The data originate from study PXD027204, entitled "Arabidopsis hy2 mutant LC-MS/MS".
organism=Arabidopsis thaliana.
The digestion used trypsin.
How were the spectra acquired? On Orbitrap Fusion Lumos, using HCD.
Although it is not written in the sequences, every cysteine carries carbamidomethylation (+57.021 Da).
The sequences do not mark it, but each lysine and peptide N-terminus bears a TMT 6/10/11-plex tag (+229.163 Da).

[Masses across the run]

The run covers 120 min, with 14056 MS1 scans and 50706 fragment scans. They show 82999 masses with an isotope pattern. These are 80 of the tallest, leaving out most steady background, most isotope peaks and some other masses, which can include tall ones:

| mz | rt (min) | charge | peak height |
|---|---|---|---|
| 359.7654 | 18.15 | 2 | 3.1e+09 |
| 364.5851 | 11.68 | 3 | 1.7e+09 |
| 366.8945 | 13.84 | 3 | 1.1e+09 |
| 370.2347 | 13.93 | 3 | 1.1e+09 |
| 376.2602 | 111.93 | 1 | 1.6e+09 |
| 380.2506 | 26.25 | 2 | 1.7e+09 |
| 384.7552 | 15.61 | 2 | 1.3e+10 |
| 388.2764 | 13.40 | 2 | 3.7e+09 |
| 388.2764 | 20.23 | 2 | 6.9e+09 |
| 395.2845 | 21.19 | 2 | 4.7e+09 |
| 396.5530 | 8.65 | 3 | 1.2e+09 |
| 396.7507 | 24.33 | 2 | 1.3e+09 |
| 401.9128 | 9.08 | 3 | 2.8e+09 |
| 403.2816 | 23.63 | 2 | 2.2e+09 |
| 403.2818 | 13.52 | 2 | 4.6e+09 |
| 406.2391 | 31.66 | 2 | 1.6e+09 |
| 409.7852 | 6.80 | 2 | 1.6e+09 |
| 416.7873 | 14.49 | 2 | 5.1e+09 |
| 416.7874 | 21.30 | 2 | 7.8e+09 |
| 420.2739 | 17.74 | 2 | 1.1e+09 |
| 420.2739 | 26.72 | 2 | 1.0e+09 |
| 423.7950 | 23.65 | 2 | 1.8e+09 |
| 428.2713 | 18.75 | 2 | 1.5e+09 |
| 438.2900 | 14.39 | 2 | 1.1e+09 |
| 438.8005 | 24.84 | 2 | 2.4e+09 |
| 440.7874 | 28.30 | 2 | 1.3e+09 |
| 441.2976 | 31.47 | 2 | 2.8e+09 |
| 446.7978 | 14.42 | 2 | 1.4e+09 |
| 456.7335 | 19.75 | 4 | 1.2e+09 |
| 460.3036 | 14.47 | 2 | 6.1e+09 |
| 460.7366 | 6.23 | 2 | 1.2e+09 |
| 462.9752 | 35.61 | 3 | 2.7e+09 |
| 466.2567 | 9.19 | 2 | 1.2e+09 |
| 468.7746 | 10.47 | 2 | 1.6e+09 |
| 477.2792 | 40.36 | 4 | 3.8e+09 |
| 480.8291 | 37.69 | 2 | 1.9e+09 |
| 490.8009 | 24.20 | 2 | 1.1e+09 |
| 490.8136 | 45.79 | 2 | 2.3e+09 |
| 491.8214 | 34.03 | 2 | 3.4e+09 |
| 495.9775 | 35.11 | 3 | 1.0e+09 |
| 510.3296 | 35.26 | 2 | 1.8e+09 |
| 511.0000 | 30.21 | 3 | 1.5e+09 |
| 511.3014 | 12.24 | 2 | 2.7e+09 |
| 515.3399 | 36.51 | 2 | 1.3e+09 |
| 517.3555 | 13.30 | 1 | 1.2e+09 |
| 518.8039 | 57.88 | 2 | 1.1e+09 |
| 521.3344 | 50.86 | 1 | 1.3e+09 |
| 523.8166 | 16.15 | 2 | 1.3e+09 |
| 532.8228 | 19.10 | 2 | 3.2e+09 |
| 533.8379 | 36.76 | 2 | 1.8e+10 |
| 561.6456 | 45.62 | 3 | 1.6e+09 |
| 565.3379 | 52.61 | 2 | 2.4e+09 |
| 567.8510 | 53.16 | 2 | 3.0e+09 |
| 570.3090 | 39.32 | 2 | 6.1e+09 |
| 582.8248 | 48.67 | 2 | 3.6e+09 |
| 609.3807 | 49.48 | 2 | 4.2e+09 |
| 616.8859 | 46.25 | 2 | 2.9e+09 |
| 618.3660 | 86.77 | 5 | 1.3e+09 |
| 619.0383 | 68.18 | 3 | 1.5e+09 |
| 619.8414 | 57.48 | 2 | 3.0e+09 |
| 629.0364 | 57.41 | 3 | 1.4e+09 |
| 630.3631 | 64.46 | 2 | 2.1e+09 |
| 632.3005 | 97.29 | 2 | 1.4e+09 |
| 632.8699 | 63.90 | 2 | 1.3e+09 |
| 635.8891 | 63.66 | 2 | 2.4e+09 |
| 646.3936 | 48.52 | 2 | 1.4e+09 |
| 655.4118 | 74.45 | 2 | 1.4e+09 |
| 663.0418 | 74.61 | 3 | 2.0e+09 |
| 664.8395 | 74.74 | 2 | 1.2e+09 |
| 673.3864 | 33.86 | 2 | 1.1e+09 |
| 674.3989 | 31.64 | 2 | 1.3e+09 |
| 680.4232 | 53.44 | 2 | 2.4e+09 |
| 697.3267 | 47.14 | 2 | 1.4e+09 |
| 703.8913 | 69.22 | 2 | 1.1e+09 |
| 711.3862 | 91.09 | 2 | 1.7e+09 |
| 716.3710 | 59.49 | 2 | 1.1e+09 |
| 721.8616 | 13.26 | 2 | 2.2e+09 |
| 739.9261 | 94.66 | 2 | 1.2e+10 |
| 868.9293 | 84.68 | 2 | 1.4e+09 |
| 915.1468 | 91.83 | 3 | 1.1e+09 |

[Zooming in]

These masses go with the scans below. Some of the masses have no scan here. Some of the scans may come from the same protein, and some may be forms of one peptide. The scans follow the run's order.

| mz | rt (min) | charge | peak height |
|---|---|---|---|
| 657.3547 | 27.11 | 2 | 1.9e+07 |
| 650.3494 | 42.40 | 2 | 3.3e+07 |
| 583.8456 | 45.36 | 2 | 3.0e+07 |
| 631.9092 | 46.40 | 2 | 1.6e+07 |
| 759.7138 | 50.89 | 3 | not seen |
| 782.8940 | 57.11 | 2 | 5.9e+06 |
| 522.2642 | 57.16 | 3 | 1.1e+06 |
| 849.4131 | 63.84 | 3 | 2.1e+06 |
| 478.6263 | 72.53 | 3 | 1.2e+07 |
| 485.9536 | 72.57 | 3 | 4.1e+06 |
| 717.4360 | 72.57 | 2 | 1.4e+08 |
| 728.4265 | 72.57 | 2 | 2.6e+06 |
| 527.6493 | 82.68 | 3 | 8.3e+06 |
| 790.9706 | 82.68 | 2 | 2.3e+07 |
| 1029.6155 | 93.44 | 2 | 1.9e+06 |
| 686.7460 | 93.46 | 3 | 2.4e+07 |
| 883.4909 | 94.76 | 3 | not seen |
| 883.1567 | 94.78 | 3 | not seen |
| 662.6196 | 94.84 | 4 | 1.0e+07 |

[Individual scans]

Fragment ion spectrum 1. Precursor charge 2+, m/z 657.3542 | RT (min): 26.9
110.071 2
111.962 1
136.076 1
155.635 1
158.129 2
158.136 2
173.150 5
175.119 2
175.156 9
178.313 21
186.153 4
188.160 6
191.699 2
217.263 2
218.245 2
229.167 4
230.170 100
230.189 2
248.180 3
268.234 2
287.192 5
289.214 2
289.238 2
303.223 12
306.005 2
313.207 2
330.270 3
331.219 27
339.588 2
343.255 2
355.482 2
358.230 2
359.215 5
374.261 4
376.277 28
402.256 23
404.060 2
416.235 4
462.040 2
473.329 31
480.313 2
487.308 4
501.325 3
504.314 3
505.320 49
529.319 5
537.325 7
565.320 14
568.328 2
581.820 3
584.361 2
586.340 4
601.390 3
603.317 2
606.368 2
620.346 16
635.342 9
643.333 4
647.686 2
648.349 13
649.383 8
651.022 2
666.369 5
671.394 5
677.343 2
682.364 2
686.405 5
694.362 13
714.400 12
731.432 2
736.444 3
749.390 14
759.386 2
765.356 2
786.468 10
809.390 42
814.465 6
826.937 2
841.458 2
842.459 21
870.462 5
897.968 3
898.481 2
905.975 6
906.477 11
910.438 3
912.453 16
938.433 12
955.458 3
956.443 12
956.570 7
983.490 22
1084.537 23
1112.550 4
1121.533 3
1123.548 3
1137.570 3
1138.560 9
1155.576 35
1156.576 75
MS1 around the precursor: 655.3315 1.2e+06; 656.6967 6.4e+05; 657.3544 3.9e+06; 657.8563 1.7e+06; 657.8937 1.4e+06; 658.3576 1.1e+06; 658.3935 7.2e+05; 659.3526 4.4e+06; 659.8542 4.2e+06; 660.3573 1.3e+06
Peptide: TAYEDEK
Est. probability: 99%
Protein: D-xylose-proton symporter-like 3, chloroplastic (At5g59250, Q0WWW9)
Interpreted peaks: [(136.076, "immonium Y"), (230.170, "tag ion"), (303.223, "a1"), (331.219, "b1"), (374.261, "a2"), (376.277, "y1"), (402.256, "b2"), (487.308, "y2-H2O"), (505.320, "y2"), (537.325, "a3"), (565.320, "b3"), (603.317, "y3-NH3"), (620.346, "y3"), (648.349, "prec-H2O²⁺"), (666.369, "a4"), (694.362, "b4"), (749.390, "y4"), (809.390, "b5"), (910.438, "a6"), (912.453, "y5"), (938.433, "b6"), (983.490, "y6")]
Likely co-fragmented peptide: EGLGQQPK (2+), giving b2 416.235, y2 473.329, b3 529.319, b4 586.340, y3 601.390, b5 714.400, y5 786.468, b6 842.459, y7 956.570

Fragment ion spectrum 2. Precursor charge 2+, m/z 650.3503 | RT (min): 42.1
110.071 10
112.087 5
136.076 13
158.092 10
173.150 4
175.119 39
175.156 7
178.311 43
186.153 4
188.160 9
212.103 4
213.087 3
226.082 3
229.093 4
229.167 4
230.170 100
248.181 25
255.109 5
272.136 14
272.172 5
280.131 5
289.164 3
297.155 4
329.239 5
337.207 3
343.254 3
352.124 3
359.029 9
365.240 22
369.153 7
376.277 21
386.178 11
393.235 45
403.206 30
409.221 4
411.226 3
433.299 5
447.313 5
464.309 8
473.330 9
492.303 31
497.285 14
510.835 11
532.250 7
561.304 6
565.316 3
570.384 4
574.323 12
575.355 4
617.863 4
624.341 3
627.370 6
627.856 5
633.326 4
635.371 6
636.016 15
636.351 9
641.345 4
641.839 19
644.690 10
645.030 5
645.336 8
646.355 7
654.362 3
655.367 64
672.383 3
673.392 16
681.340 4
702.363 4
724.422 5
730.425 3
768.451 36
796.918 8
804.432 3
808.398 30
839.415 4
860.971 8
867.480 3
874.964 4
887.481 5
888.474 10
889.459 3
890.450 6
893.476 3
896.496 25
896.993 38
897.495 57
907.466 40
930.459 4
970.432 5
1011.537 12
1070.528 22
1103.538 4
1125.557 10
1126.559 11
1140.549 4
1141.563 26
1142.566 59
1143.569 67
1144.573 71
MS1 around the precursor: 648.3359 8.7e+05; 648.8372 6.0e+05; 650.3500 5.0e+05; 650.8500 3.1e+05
Peptide: YVYIENNR
Est. probability: 99%
Protein: Leucine-rich repeat-containing N-terminal plant-type domain-containing protein (C24_LOCUS3299, A0A5S9WLJ4)
Interpreted peaks: [(112.087, "immonium R-NH3"), (136.076, "immonium Y"), (158.092, "y1-NH3"), (175.119, "y1"), (230.170, "tag ion"), (272.136, "y2-NH3"), (289.164, "y2"), (365.240, "a1"), (386.178, "y3-NH3"), (393.235, "b1"), (403.206, "y3"), (464.309, "a2"), (492.303, "b2"), (532.250, "y4"), (627.370, "a3"), (641.345, "prec-H2O²⁺"), (641.839, "prec-NH3²⁺"), (645.336, "y5"), (655.367, "b3"), (768.451, "b4"), (808.398, "y6"), (889.459, "y7-H2O"), (897.495, "b5"), (907.466, "y7"), (1011.537, "b6")]

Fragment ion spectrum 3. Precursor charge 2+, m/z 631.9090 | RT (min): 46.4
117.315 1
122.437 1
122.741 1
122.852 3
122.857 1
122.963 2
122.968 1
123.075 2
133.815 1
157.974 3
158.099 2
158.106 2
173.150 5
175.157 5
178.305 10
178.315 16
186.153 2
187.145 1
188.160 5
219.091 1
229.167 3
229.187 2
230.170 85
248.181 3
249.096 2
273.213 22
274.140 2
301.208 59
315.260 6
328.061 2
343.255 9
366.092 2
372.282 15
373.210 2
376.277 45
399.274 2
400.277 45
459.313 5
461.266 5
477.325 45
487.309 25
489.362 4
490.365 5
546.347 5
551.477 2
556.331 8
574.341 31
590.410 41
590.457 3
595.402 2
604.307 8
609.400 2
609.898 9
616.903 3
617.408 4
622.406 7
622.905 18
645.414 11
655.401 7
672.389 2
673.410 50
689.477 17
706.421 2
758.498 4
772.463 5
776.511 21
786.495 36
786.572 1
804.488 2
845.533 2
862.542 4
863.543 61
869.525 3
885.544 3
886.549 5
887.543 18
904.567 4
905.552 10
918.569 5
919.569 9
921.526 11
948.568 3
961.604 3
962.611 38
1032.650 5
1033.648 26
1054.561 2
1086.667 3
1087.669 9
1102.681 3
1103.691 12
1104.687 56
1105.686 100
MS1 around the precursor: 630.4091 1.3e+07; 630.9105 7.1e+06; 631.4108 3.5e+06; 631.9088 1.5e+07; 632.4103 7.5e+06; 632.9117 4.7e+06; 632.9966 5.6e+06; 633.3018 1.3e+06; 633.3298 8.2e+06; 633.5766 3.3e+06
Peptide: AVSSVITK
Est. probability: 99%
Protein: Cytosolic enolase 3 (ENO3, Q9ZW34)
Interpreted peaks: [(230.170, "tag ion"), (273.213, "a1"), (274.140, "int(VSS)"), (301.208, "b1"), (372.282, "a2"), (373.210, "int(VSSV)"), (376.277, "y1"), (400.277, "b2"), (459.313, "a3"), (477.325, "y2"), (487.309, "b3"), (546.347, "a4"), (556.331, "b4-H2O"), (574.341, "b4"), (590.410, "y3"), (622.905, "prec-H2O²⁺"), (645.414, "a5"), (655.401, "b5-H2O"), (673.410, "b5"), (689.477, "y4"), (758.498, "y5-H2O"), (776.511, "y5"), (786.495, "b6"), (845.533, "y6-H2O"), (863.543, "y6"), (869.525, "b7-H2O"), (887.543, "b7"), (962.611, "y7")]

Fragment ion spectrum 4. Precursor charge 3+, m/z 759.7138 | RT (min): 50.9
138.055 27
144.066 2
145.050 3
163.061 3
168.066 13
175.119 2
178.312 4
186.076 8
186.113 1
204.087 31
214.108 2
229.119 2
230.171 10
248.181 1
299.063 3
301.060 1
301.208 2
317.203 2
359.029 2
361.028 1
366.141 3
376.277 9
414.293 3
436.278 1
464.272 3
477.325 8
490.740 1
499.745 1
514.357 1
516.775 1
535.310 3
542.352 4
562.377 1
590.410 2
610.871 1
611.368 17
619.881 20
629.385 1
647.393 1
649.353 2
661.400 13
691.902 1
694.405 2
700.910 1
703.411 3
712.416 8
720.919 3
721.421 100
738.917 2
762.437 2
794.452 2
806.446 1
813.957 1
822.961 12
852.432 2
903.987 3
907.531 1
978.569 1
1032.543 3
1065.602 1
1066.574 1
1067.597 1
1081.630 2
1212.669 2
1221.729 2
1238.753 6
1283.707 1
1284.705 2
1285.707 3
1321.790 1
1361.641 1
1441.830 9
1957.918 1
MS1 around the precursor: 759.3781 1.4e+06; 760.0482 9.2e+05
Peptide: SFAN(HexNAc2Hex3Fuc1)LTK
Est. probability: 90%
Protein: Leucine-rich repeat-containing N-terminal plant-type domain-containing protein (C24_LOCUS3299, A0A5S9WLJ4) (or a close relative)
Interpreted peaks: [(138.055, "oxonium HexNAc fragment"), (144.066, "oxonium HexNAc fragment"), (168.066, "oxonium HexNAc-2H2O"), (186.076, "oxonium HexNAc-H2O"), (204.087, "oxonium HexNAc"), (230.171, "tag ion"), (317.203, "b1"), (366.141, "oxonium HexHexNAc"), (376.277, "y1"), (436.278, "a2"), (464.272, "b2"), (477.325, "y2"), (535.310, "b3"), (590.410, "y3"), (619.881, "Y0²⁺"), (649.353, "b4"), (721.421, "Y1²⁺"), (762.437, "b5"), (794.452, "Y1+Fuc²⁺"), (822.961, "Y2²⁺"), (903.987, "Y3²⁺"), (1238.753, "Y0"), (1441.830, "Y1")]

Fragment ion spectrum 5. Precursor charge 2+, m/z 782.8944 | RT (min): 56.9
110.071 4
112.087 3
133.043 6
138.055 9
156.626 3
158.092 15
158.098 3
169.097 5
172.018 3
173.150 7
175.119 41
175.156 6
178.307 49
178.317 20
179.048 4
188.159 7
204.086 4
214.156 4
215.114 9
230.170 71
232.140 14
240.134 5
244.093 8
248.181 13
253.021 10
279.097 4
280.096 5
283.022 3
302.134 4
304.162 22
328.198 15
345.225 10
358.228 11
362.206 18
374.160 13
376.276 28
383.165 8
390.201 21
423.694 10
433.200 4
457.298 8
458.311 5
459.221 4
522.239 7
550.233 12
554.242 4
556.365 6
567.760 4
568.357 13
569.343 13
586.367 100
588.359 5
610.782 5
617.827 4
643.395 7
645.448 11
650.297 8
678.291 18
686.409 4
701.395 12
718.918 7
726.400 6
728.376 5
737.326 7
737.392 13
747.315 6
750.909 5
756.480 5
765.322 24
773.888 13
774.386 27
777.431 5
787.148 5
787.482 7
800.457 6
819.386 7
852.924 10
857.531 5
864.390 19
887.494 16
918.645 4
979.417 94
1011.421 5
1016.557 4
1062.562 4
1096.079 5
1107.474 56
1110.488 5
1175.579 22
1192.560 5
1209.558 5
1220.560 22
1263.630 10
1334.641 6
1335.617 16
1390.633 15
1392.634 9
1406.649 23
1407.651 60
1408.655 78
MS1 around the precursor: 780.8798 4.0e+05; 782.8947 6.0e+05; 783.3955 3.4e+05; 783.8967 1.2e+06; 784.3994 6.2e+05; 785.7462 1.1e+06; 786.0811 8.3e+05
Peptide: CCQSVDQILGR
Est. probability: 99%
Protein: hypothetical protein (AT9943_LOCUS9876, A0A7G2EIJ0)
Interpreted peaks: [(112.087, "immonium R-NH3"), (133.043, "immonium C(cam)"), (158.092, "y1-NH3"), (175.119, "y1"), (215.114, "y2-NH3"), (230.170, "tag ion"), (232.140, "y2"), (244.093, "int(DQ)"), (302.134, "int(SVD)"), (328.198, "y3-NH3"), (345.225, "y3"), (362.206, "a1"), (390.201, "b1"), (458.311, "y4"), (522.239, "a2"), (550.233, "b2"), (569.343, "y5-NH3"), (586.367, "y5"), (650.297, "a3"), (678.291, "b3"), (701.395, "y6"), (737.326, "a4"), (747.315, "b4-H2O"), (765.322, "b4"), (773.888, "prec-H2O²⁺"), (774.386, "prec-NH3²⁺"), (800.457, "y7"), (864.390, "b5"), (887.494, "y8"), (979.417, "b6"), (1107.474, "b7"), (1175.579, "y10"), (1192.560, "a8"), (1220.560, "b8")]

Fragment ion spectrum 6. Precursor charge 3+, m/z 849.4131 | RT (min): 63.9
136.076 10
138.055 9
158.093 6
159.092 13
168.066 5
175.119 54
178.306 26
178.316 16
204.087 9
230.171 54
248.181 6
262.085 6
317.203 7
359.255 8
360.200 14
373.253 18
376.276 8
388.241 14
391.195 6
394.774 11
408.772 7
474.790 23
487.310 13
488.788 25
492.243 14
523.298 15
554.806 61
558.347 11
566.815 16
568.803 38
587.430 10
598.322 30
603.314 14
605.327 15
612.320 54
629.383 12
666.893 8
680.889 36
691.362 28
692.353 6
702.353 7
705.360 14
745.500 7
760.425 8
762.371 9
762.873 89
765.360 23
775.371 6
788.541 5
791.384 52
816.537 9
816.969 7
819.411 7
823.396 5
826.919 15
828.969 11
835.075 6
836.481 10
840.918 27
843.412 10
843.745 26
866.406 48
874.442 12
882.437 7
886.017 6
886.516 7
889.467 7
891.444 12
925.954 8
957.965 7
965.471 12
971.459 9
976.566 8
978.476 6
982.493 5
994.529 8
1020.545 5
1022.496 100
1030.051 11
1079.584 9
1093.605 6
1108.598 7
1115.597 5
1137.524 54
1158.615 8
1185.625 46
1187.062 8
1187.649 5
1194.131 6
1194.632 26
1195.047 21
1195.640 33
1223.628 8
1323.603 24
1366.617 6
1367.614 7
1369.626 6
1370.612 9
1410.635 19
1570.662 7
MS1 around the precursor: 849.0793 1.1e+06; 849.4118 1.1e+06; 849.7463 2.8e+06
Peptide: KGTACCSWN(deam)GVTCLTTDR
Est. probability: 99%
Protein: Leucine-rich repeat-containing N-terminal plant-type domain-containing protein (C24_LOCUS3299, A0A5S9WLJ4)
Interpreted peaks: [(158.093, "y1-NH3"), (159.092, "immonium W"), (175.119, "y1"), (230.171, "tag ion"), (262.085, "int(TC)"), (373.253, "b3²⁺"), (391.195, "y3"), (408.772, "b4²⁺"), (488.788, "b5²⁺"), (492.243, "y4"), (568.803, "b6²⁺"), (587.430, "b1"), (603.314, "b7-H2O²⁺"), (605.327, "y5"), (612.320, "b7²⁺"), (705.360, "b8²⁺"), (745.500, "b3"), (762.873, "b9²⁺"), (765.360, "y6"), (788.541, "a4"), (791.384, "b10²⁺"), (816.537, "b4"), (840.918, "b11²⁺"), (843.412, "prec-H2O³⁺"), (843.745, "prec-NH3³⁺"), (866.406, "y7"), (882.437, "b12-H2O²⁺"), (891.444, "b12²⁺"), (965.471, "y8"), (971.459, "b13²⁺"), (976.566, "b5"), (1022.496, "y9"), (1137.524, "y10"), (1195.640, "a7"), (1223.628, "b7"), (1323.603, "y11"), (1410.635, "y12"), (1570.662, "y13")]

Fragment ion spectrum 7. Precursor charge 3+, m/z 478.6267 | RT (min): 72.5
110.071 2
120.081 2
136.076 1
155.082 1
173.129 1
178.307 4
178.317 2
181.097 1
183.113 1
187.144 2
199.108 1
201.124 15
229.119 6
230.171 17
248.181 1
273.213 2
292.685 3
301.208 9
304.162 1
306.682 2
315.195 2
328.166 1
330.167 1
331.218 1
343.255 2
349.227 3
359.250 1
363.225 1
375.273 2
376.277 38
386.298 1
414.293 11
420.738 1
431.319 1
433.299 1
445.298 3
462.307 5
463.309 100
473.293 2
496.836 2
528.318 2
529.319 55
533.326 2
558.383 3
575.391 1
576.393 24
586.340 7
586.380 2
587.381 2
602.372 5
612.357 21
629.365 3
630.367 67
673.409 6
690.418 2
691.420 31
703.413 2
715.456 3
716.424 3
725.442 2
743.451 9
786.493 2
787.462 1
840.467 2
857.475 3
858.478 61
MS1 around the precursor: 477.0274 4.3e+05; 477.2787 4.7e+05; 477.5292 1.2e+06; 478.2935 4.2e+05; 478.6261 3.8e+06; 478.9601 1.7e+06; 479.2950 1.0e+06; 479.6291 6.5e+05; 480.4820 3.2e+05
Peptide: ALDTLDLSK
Est. probability: 99%
Protein: Leucine-rich repeat-containing N-terminal plant-type domain-containing protein (C24_LOCUS3299, A0A5S9WLJ4)
Interpreted peaks: [(173.129, "int(LS-CO)"), (183.113, "int(LS-H2O)"), (201.124, "int(LS)"), (229.119, "int(LD)"), (230.171, "tag ion"), (273.213, "a1"), (301.208, "b1"), (330.167, "int(LDT)"), (359.250, "y1-NH3"), (376.277, "y1"), (386.298, "a2"), (414.293, "b2"), (445.298, "y2-H2O"), (463.309, "y2"), (529.319, "b3"), (558.383, "y3-H2O"), (576.393, "y3"), (602.372, "a4"), (612.357, "b4-H2O"), (630.367, "b4"), (673.409, "y4-H2O"), (691.420, "y4"), (715.456, "a5"), (725.442, "b5-H2O"), (743.451, "b5"), (786.493, "y5-H2O"), (840.467, "b6-H2O"), (858.478, "b6")]

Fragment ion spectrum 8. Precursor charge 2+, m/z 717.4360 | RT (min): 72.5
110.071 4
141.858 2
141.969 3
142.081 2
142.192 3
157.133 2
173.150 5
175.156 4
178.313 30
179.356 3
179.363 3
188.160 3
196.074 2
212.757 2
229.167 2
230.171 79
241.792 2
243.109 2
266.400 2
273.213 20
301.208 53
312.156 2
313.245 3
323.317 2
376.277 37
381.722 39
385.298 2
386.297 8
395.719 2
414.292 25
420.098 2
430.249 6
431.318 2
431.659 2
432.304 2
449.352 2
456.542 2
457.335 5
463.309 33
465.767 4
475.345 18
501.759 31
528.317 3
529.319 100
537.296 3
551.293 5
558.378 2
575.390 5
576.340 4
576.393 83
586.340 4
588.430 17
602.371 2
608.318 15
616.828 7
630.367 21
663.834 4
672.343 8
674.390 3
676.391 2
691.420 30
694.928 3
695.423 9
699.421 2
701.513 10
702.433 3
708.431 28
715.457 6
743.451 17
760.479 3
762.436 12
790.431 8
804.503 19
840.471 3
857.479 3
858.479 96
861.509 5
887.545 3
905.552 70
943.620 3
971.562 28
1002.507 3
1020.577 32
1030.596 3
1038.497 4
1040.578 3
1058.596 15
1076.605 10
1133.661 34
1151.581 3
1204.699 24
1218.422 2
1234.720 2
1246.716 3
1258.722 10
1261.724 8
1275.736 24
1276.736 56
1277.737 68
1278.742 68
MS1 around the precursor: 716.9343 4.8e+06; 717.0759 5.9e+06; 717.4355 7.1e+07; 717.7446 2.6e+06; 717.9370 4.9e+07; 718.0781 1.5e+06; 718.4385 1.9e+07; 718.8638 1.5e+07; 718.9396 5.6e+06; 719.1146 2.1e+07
The same neutral mass as scan 7, at another charge and at about the same time. Recurring here: scan 7's b3, b4, b5, b6, y1, y2, y3 and y4.
Peptide: ALDTLDLSK
Est. probability: 99%
Protein: Leucine-rich repeat-containing N-terminal plant-type domain-containing protein (C24_LOCUS3299, A0A5S9WLJ4)
Interpreted peaks: [(230.171, "tag ion"), (273.213, "a1"), (301.208, "b1"), (376.277, "y1"), (386.297, "a2"), (414.292, "b2"), (463.309, "y2"), (529.319, "b3"), (558.378, "y3-H2O"), (576.393, "y3"), (602.371, "a4"), (630.367, "b4"), (674.390, "y4-NH3"), (691.420, "y4"), (708.431, "prec-H2O²⁺"), (715.457, "a5"), (743.451, "b5"), (804.503, "y5"), (840.471, "b6-H2O"), (858.479, "b6"), (887.545, "y6-H2O"), (905.552, "y6"), (971.562, "b7"), (1020.577, "y7"), (1030.596, "a8"), (1040.578, "b8-H2O"), (1058.596, "b8"), (1133.661, "y8")]

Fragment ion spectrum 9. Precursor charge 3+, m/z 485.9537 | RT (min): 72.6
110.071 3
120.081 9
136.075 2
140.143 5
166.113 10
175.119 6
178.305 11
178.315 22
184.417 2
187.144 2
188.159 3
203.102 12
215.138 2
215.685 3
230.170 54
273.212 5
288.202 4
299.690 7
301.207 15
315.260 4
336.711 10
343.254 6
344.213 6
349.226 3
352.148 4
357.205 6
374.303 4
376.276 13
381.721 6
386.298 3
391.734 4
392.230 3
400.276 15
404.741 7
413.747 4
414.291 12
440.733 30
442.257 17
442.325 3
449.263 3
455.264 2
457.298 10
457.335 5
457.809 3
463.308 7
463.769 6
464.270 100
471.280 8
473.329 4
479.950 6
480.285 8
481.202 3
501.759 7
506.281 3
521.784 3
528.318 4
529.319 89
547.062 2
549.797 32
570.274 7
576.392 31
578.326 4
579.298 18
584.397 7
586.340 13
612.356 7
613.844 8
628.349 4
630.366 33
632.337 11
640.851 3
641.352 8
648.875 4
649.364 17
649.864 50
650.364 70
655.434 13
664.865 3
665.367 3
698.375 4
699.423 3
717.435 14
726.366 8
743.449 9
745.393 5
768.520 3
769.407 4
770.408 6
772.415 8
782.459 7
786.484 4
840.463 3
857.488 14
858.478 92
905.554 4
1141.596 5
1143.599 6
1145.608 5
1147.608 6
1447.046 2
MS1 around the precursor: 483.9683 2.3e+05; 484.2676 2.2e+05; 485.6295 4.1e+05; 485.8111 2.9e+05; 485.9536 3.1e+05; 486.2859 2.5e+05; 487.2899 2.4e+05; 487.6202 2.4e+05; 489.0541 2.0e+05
Relative to scan 7, the neutral mass is about 21.98 Da heavier. Shared peaks include scan 7's b1, b2, b3, b4, b5, y1, y2 and y3.
Peptide: ALDTLDLSK with a sodium ion in place of a proton (+21.982 Da); the site is not settled
Est. probability: 90%
Protein: Leucine-rich repeat-containing N-terminal plant-type domain-containing protein (C24_LOCUS3299, A0A5S9WLJ4)
Interpreted peaks: [(230.170, "tag ion"), (273.212, "a1"), (301.207, "b1"), (352.148, "int(TLD(na))"), (357.205, "y4²⁺"), (376.276, "y1"), (386.298, "a2"), (404.741, "y5-H2O²⁺"), (413.747, "y5²⁺"), (414.291, "b2"), (455.264, "y6-H2O²⁺"), (463.308, "y2"), (464.270, "y6²⁺"), (479.950, "prec-H2O³⁺"), (480.285, "prec-H2O³⁺ M+1"), (521.784, "y7²⁺"), (529.319, "b3"), (576.392, "y3"), (578.326, "y8²⁺"), (612.356, "b4-H2O"), (630.366, "b4"), (743.449, "b5")]

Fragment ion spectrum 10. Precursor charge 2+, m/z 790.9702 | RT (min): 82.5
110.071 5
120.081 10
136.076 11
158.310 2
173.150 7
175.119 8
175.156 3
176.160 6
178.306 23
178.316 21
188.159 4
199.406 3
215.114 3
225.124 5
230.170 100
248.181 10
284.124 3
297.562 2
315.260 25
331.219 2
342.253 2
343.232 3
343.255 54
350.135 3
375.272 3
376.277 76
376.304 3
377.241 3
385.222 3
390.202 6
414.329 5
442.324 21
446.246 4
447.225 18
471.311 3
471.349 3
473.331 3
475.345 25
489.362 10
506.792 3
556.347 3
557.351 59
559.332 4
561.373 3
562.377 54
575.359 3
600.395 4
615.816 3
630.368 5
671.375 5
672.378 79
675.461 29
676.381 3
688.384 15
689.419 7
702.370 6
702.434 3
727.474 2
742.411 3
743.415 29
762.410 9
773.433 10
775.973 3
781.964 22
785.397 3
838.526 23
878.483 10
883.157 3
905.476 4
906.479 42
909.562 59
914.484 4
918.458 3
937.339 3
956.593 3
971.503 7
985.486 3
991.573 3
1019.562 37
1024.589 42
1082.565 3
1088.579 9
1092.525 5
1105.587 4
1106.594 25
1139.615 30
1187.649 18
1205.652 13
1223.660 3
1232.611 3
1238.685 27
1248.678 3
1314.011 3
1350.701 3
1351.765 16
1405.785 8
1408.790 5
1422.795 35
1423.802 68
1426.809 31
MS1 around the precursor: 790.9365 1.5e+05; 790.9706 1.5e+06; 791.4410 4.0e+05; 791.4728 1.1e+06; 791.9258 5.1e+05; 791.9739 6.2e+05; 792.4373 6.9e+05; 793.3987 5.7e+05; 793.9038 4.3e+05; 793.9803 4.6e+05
Peptide: LVDDAYLSVK
Est. probability: 99%
Protein: D-xylose-proton symporter-like 3, chloroplastic (At5g59250, Q0WWW9)
Interpreted peaks: [(136.076, "immonium Y"), (230.170, "tag ion"), (315.260, "a1"), (343.255, "b1"), (350.135, "int(DAY)"), (376.277, "y1"), (414.329, "a2"), (442.324, "b2"), (475.345, "y2"), (557.351, "b3"), (562.377, "y3"), (672.378, "b4"), (675.461, "y4"), (743.415, "b5"), (781.964, "prec-H2O²⁺"), (838.526, "y5"), (878.483, "a6"), (906.479, "b6"), (909.562, "y6"), (991.573, "a7"), (1019.562, "b7"), (1024.589, "y7"), (1088.579, "b8-H2O"), (1106.594, "b8"), (1139.615, "y8"), (1187.649, "b9-H2O"), (1238.685, "y9")]

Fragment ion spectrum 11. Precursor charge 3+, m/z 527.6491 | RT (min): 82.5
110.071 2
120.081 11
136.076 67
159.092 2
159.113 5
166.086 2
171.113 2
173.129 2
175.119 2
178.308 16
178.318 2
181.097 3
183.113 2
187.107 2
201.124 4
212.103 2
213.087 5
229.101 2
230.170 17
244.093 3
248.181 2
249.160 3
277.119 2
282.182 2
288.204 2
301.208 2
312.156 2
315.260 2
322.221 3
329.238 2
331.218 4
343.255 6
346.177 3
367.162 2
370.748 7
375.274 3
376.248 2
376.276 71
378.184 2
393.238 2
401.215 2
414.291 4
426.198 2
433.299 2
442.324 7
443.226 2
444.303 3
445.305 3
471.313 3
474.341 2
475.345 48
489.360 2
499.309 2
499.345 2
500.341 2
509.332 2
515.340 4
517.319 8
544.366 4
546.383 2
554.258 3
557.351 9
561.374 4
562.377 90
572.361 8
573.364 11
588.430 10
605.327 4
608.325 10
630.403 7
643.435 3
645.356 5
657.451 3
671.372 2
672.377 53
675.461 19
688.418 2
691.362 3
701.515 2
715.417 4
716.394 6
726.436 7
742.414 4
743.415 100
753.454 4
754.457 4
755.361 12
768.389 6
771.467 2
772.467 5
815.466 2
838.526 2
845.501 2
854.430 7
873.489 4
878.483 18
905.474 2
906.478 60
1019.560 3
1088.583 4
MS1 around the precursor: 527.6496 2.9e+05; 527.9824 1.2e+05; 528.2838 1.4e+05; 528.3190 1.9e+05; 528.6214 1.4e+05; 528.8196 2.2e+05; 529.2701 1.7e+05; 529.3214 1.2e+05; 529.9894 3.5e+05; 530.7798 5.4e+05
The same neutral mass as scan 10, at another charge and at about the same time. Recurring here: that scan's b5, b6, b7, y1, y2, y3, y4 and y5.
Peptide: LVDDAYLSVK
Est. probability: 99%
Protein: D-xylose-proton symporter-like 3, chloroplastic (At5g59250, Q0WWW9)
Interpreted peaks: [(136.076, "immonium Y"), (159.113, "int(SV-CO)"), (173.129, "int(LS-CO)"), (183.113, "int(LS-H2O)"), (187.107, "int(SV)"), (201.124, "int(LS)"), (230.170, "tag ion"), (315.260, "a1"), (343.255, "b1"), (376.276, "y1"), (442.324, "b2"), (475.345, "y2"), (544.366, "y3-H2O"), (557.351, "b3"), (562.377, "y3"), (657.451, "y4-H2O"), (672.377, "b4"), (675.461, "y4"), (715.417, "a5"), (743.415, "b5"), (838.526, "y5"), (878.483, "a6"), (906.478, "b6"), (1019.560, "b7"), (1088.583, "b8-H2O")]
Likely co-fragmented peptide: YTGGM(ox)VPDVNQIIVK (4+), giving y3 588.430, b4 608.325, y4 701.515, b5 755.361, b6 854.430

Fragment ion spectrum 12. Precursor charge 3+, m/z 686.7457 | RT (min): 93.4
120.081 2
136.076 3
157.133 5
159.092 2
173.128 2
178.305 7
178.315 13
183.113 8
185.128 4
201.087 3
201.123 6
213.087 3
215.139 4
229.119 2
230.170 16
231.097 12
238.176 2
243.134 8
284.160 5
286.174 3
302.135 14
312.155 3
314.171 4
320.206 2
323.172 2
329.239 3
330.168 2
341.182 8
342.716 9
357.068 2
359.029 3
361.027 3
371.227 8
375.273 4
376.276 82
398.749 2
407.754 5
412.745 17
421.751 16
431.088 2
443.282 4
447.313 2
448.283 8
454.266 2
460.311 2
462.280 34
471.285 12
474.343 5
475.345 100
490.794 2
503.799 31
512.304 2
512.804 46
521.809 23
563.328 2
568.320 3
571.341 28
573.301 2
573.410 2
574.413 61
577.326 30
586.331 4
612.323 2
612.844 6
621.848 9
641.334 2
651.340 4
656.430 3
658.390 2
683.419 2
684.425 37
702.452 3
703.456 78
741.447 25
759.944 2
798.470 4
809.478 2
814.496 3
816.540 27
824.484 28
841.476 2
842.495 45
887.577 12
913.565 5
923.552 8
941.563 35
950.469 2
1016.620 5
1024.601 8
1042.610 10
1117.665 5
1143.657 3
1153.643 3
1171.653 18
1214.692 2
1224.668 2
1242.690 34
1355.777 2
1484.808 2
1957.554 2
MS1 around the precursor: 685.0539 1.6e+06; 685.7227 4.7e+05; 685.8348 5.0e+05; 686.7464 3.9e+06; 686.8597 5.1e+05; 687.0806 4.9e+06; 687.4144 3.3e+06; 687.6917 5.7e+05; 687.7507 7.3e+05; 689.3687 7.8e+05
Peptide: VNQIGTVTEAIEVVK
Est. probability: 99%
Protein: Cytosolic enolase 3 (ENO3, Q9ZW34)
Interpreted peaks: [(157.133, "int(AI-CO)"), (173.128, "int(TV-CO)"), (183.113, "int(TV-H2O)"), (185.128, "int(AI)"), (201.087, "int(EA)"), (201.123, "int(TV)"), (213.087, "int(TE-H2O)"), (215.139, "int(IE-CO)"), (229.119, "int(EV)"), (230.170, "tag ion"), (231.097, "int(TE)"), (238.176, "y2²⁺"), (243.134, "int(IE)"), (302.135, "int(TEA)"), (312.155, "int(VTE-H2O)"), (314.171, "int(EAI)"), (329.239, "b1"), (330.168, "int(VTE)"), (371.227, "int(IGTV)"), (376.276, "y1"), (443.282, "b2"), (475.345, "y2"), (571.341, "b3"), (574.413, "y3"), (656.430, "a4"), (684.425, "b4"), (703.456, "y4"), (741.447, "b5"), (814.496, "a6"), (816.540, "y5"), (824.484, "b6-H2O"), (842.495, "b6"), (887.577, "y6"), (913.565, "a7"), (923.552, "b7-H2O"), (941.563, "b7"), (1016.620, "y7"), (1024.601, "b8-H2O"), (1042.610, "b8"), (1117.665, "y8"), (1143.657, "a9"), (1153.643, "b9-H2O"), (1171.653, "b9"), (1214.692, "a10"), (1242.690, "b10"), (1355.777, "b11"), (1484.808, "b12")]

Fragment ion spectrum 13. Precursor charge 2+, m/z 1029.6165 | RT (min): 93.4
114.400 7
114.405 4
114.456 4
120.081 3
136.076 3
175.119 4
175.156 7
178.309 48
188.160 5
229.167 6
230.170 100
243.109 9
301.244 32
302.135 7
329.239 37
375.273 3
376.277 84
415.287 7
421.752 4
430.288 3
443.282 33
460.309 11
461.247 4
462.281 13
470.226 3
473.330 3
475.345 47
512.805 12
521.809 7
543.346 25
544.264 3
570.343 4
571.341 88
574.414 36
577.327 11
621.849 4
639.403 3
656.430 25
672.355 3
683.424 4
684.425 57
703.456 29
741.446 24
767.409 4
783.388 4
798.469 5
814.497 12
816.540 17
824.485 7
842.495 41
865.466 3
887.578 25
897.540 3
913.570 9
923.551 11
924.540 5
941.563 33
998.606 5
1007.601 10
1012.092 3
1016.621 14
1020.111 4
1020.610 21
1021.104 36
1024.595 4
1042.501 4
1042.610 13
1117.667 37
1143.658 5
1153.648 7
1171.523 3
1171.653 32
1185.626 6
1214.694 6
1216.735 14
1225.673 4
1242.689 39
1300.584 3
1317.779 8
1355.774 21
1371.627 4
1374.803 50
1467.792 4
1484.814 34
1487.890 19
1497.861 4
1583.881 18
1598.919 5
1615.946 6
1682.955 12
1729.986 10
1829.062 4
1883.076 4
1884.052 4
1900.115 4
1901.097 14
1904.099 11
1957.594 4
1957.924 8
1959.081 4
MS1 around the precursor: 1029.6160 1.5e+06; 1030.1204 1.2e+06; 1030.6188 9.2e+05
The same neutral mass as scan 12, in a different charge state and at about the same time. The peaks in common include scan 12's y1, y2, y3, y4, y5, y6, y7 and y8.
Peptide: VNQIGTVTEAIEVVK
Est. probability: 99%
Protein: Cytosolic enolase 3 (ENO3, Q9ZW34)
Interpreted peaks: [(230.170, "tag ion"), (243.109, "int(NQ)"), (301.244, "a1"), (302.135, "int(TEA)"), (329.239, "b1"), (376.277, "y1"), (415.287, "a2"), (443.282, "b2"), (475.345, "y2"), (543.346, "a3"), (571.341, "b3"), (574.414, "y3"), (656.430, "a4"), (684.425, "b4"), (703.456, "y4"), (741.446, "b5"), (814.497, "a6"), (816.540, "y5"), (824.485, "b6-H2O"), (842.495, "b6"), (887.578, "y6"), (913.570, "a7"), (923.551, "b7-H2O"), (924.540, "b7-NH3"), (941.563, "b7"), (998.606, "y7-H2O"), (1016.621, "y7"), (1020.610, "prec-H2O²⁺"), (1021.104, "prec-NH3²⁺"), (1024.595, "b8-H2O"), (1042.610, "b8"), (1117.667, "y8"), (1143.658, "a9"), (1153.648, "b9-H2O"), (1171.653, "b9"), (1214.694, "a10"), (1216.735, "y9"), (1225.673, "b10-NH3"), (1242.689, "b10"), (1317.779, "y10"), (1355.774, "b11"), (1374.803, "y11"), (1467.792, "b12-NH3"), (1484.814, "b12"), (1487.890, "y12"), (1583.881, "b13"), (1598.919, "y13-NH3"), (1615.946, "y13"), (1682.955, "b14"), (1729.986, "y14")]

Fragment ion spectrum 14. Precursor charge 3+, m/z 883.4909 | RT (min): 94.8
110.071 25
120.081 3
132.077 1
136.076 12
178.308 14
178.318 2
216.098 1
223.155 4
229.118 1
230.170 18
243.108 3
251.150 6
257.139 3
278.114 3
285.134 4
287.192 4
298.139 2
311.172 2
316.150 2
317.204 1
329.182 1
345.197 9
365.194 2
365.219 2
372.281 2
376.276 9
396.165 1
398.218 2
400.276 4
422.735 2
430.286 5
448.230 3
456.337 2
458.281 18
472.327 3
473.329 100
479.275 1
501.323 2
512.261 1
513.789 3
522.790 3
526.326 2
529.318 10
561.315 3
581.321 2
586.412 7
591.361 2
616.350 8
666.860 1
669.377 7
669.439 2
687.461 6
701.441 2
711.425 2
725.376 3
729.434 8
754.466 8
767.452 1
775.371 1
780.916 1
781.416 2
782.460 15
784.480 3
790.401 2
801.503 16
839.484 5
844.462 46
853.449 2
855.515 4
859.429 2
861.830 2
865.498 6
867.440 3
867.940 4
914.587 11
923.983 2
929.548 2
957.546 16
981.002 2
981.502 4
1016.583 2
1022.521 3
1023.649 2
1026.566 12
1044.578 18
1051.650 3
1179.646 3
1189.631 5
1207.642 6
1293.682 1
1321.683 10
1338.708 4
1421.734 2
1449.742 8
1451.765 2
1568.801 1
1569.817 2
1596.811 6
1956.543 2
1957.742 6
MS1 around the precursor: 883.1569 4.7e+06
Peptide: GIESLDLSYNQFHLNTIPK as its M+1 isotope
Est. probability: 99%
Protein: Leucine-rich repeat-containing N-terminal plant-type domain-containing protein (C24_LOCUS3299, A0A5S9WLJ4)
Interpreted peaks: [(110.071, "immonium H"), (120.081, "immonium F"), (136.076, "immonium Y"), (216.098, "int(NT)"), (223.155, "int(HL-CO)"), (229.118, "int(LD)"), (230.170, "tag ion"), (243.108, "int(NQ)"), (251.150, "int(HL)"), (257.139, "int(FH-CO)"), (278.114, "int(YN)"), (285.134, "int(FH)"), (287.192, "b1"), (298.139, "int(SLD-H2O)"), (311.172, "int(LNT-H2O)"), (316.150, "int(SLD)"), (329.182, "int(LNT)"), (365.194, "int(HLN)"), (372.281, "a2"), (376.276, "y1"), (398.218, "int(FHL)"), (400.276, "b2"), (473.329, "y2"), (501.323, "a3"), (512.261, "int(FHLN)"), (526.326, "y7²⁺"), (529.318, "b3"), (586.412, "y3"), (616.350, "b4"), (687.461, "y4"), (701.441, "a5"), (711.425, "b5-H2O"), (729.434, "b5"), (784.480, "y5-NH3"), (801.503, "y5"), (844.462, "b6"), (867.440, "b13²⁺"), (867.940, "b13²⁺ M+1"), (914.587, "y6"), (923.983, "b14²⁺"), (929.548, "a7"), (957.546, "b7"), (981.002, "b15²⁺"), (981.502, "b15²⁺ M+1"), (1016.583, "a8"), (1022.521, "b16-H2O²⁺"), (1026.566, "b8-H2O"), (1044.578, "b8"), (1051.650, "y7"), (1179.646, "a9"), (1189.631, "b9-H2O"), (1207.642, "b9"), (1293.682, "a10"), (1321.683, "b10"), (1449.742, "b11"), (1596.811, "b12")]

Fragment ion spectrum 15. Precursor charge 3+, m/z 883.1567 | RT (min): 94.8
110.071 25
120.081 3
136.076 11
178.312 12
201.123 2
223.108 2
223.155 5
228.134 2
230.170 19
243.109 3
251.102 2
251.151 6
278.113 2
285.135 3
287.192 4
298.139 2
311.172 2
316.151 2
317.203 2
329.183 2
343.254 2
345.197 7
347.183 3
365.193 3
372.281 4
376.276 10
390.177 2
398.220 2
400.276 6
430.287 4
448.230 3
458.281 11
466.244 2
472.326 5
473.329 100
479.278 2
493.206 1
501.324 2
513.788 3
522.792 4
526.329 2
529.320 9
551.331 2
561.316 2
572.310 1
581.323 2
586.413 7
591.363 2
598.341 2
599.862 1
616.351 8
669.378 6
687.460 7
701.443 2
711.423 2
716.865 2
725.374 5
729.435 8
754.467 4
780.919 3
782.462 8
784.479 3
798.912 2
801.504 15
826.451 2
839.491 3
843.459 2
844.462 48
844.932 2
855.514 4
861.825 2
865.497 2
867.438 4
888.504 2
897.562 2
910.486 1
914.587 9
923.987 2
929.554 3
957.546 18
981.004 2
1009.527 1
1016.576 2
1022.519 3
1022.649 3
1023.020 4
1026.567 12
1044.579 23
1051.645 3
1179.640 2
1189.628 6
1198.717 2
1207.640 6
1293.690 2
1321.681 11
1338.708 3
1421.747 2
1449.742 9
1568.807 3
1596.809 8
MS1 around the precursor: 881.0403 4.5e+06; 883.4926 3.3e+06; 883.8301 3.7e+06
Peptide: GIESLDLSYNQFHLNTIPK
Est. probability: 99%
Protein: Leucine-rich repeat-containing N-terminal plant-type domain-containing protein (C24_LOCUS3299, A0A5S9WLJ4)
Interpreted peaks: [(110.071, "immonium H"), (120.081, "immonium F"), (136.076, "immonium Y"), (201.123, "int(SL)"), (223.108, "int(SY-CO)"), (223.155, "int(HL-CO)"), (228.134, "int(LN)"), (230.170, "tag ion"), (243.109, "int(NQ)"), (251.102, "int(SY)"), (251.151, "int(HL)"), (278.113, "int(YN)"), (285.135, "int(FH)"), (287.192, "b1"), (298.139, "int(SLD-H2O)"), (311.172, "int(LNT-H2O)"), (316.151, "int(SLD)"), (329.183, "int(LNT)"), (365.193, "int(HLN)"), (372.281, "a2"), (376.276, "y1"), (390.177, "int(NQF)"), (398.220, "int(FHL)"), (400.276, "b2"), (466.244, "int(HLNT)"), (473.329, "y2"), (493.206, "int(SYNQ)"), (501.324, "a3"), (526.329, "y7²⁺"), (529.320, "b3"), (586.413, "y3"), (598.341, "b4-H2O"), (599.862, "y8²⁺"), (616.351, "b4"), (687.460, "y4"), (701.443, "a5"), (711.423, "b5-H2O"), (729.435, "b5"), (784.479, "y5-NH3"), (801.504, "y5"), (826.451, "b6-H2O"), (844.462, "b6"), (867.438, "b13²⁺"), (897.562, "y6-NH3"), (914.587, "y6"), (923.987, "b14²⁺"), (929.554, "a7"), (957.546, "b7"), (981.004, "b15²⁺"), (1022.519, "b16-H2O²⁺"), (1023.020, "b16-NH3²⁺"), (1026.567, "b8-H2O"), (1044.579, "b8"), (1051.645, "y7"), (1179.640, "a9"), (1189.628, "b9-H2O"), (1198.717, "y8"), (1207.640, "b9"), (1293.690, "a10"), (1321.681, "b10"), (1421.747, "a11"), (1449.742, "b11"), (1596.809, "b12")]

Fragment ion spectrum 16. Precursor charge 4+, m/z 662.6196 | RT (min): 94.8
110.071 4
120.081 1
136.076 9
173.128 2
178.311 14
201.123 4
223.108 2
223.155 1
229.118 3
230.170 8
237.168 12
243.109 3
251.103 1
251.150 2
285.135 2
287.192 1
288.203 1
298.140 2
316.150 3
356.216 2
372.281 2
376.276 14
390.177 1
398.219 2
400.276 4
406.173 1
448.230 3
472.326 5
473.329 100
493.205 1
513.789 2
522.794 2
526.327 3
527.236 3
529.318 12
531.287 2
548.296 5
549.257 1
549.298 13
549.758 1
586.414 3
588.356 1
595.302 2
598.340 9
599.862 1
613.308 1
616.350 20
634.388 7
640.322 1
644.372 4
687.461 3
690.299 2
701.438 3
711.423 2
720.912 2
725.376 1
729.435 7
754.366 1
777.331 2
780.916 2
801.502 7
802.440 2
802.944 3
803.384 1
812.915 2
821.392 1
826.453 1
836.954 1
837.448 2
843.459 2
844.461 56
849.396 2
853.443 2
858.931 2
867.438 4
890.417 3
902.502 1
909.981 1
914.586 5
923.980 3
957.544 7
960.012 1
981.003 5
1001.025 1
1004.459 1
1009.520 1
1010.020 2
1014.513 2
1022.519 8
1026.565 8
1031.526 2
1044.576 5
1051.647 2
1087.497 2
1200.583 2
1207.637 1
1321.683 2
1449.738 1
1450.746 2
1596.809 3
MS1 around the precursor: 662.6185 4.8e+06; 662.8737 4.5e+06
The same neutral mass as scan 15, at another charge and at about the same time. Shared peaks include scan 15's y2, y3, y4, y5, y6, y7, y7²⁺ and y8²⁺.
Peptide: GIESLDLSYNQFHLNTIPK
Est. probability: 99%
Protein: Leucine-rich repeat-containing N-terminal plant-type domain-containing protein (C24_LOCUS3299, A0A5S9WLJ4)
Interpreted peaks: [(110.071, "immonium H"), (120.081, "immonium F"), (136.076, "immonium Y"), (173.128, "int(SL-CO)"), (201.123, "int(SL)"), (223.108, "int(SY-CO)"), (223.155, "int(HL-CO)"), (229.118, "int(LD)"), (230.170, "tag ion"), (237.168, "y2²⁺"), (243.109, "int(NQ)"), (251.103, "int(SY)"), (251.150, "int(HL)"), (285.135, "int(FH)"), (287.192, "b1"), (298.140, "int(SLD-H2O)"), (316.150, "int(SLD)"), (372.281, "a2"), (376.276, "y1"), (390.177, "int(NQF)"), (398.219, "int(FHL)"), (400.276, "b2"), (406.173, "int(YNQ)"), (473.329, "y2"), (493.205, "int(SYNQ)"), (526.327, "y7²⁺"), (527.236, "int(NQFH)"), (529.318, "b3"), (586.414, "y3"), (588.356, "a4"), (598.340, "b4-H2O"), (599.862, "y8²⁺"), (616.350, "b4"), (687.461, "y4"), (701.438, "a5"), (711.423, "b5-H2O"), (720.912, "y10²⁺"), (729.435, "b5"), (801.502, "y5"), (802.440, "y11²⁺"), (802.944, "y11²⁺ M+1"), (826.453, "b6-H2O"), (836.954, "y12-H2O²⁺"), (837.448, "y12-NH3²⁺"), (844.461, "b6"), (858.931, "b13-NH3²⁺"), (867.438, "b13²⁺"), (902.502, "y13²⁺"), (914.586, "y6"), (923.980, "b14²⁺"), (957.544, "b7"), (960.012, "y14²⁺"), (981.003, "b15²⁺"), (1022.519, "b16-H2O²⁺"), (1026.565, "b8-H2O"), (1031.526, "b16²⁺"), (1044.576, "b8"), (1051.647, "y7"), (1207.637, "b9"), (1321.683, "b10"), (1449.738, "b11"), (1450.746, "b11 M+1"), (1596.809, "b12")]

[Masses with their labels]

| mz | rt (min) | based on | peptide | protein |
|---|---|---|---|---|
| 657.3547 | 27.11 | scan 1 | TAYEDEK | At5g59250 |
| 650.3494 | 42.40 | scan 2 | YVYIENNR | Leucine-rich repeat-containing N-terminal plant-type domain-containing protein (A0A5S9WLJ4) |
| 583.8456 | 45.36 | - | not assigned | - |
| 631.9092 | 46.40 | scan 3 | AVSSVITK | ENO3 |
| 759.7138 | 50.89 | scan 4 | SFAN(HexNAc2Hex3Fuc1)LTK | Leucine-rich repeat-containing N-terminal plant-type domain-containing protein (A0A5S9WLJ4) (or a close relative) |
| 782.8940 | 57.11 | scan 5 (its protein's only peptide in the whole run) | CCQSVDQILGR | hypothetical protein (A0A7G2EIJ0) (rests on one peptide) |
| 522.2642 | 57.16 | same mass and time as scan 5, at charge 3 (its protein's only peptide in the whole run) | CCQSVDQILGR | hypothetical protein (A0A7G2EIJ0) (rests on one peptide) |
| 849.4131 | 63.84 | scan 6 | KGTACCSWN(deam)GVTCLTTDR | Leucine-rich repeat-containing N-terminal plant-type domain-containing protein (A0A5S9WLJ4) |
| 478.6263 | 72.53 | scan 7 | ALDTLDLSK | Leucine-rich repeat-containing N-terminal plant-type domain-containing protein (A0A5S9WLJ4) |
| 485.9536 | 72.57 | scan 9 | ALDTLDLSK, carrying a sodium ion in place of a proton (+21.982 Da) at an undetermined site | Leucine-rich repeat-containing N-terminal plant-type domain-containing protein (A0A5S9WLJ4) |
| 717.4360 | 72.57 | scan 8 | ALDTLDLSK | Leucine-rich repeat-containing N-terminal plant-type domain-containing protein (A0A5S9WLJ4) |
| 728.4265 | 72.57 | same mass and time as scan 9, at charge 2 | ALDTLDLSK with a sodium ion in place of a proton (+21.982 Da); the site is not settled | Leucine-rich repeat-containing N-terminal plant-type domain-containing protein (A0A5S9WLJ4) |
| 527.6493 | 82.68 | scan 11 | LVDDAYLSVK | At5g59250 |
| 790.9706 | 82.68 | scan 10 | LVDDAYLSVK | At5g59250 |
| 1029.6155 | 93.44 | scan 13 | VNQIGTVTEAIEVVK | ENO3 |
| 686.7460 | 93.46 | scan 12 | VNQIGTVTEAIEVVK | ENO3 |
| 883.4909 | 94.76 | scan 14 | GIESLDLSYNQFHLNTIPK as its M+1 isotope | Leucine-rich repeat-containing N-terminal plant-type domain-containing protein (A0A5S9WLJ4) |
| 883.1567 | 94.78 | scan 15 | GIESLDLSYNQFHLNTIPK | Leucine-rich repeat-containing N-terminal plant-type domain-containing protein (A0A5S9WLJ4) |
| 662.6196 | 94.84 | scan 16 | GIESLDLSYNQFHLNTIPK | Leucine-rich repeat-containing N-terminal plant-type domain-containing protein (A0A5S9WLJ4) |

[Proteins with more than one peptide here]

- Scans 1, 10 and 11: 2 peptides of D-xylose-proton symporter-like 3, chloroplastic (At5g59250, Q0WWW9). These scans cover residues 327-343 of its 558 residues.
- Scans 2, 4, 6, 7, 8, 9, 14, 15 and 16: 5 peptides of Leucine-rich repeat-containing N-terminal plant-type domain-containing protein (C24_LOCUS3299, A0A5S9WLJ4). These scans cover residues 110-127, 185-192, 327-335, 345-351 and 373-391 of its 532 residues. 1 of the peptides could also come from a close relative.
- Scans 3, 12 and 13: 2 peptides of Cytosolic enolase 3 (ENO3, Q9ZW34). These scans cover residues 42-49 and 387-401 of its 475 residues.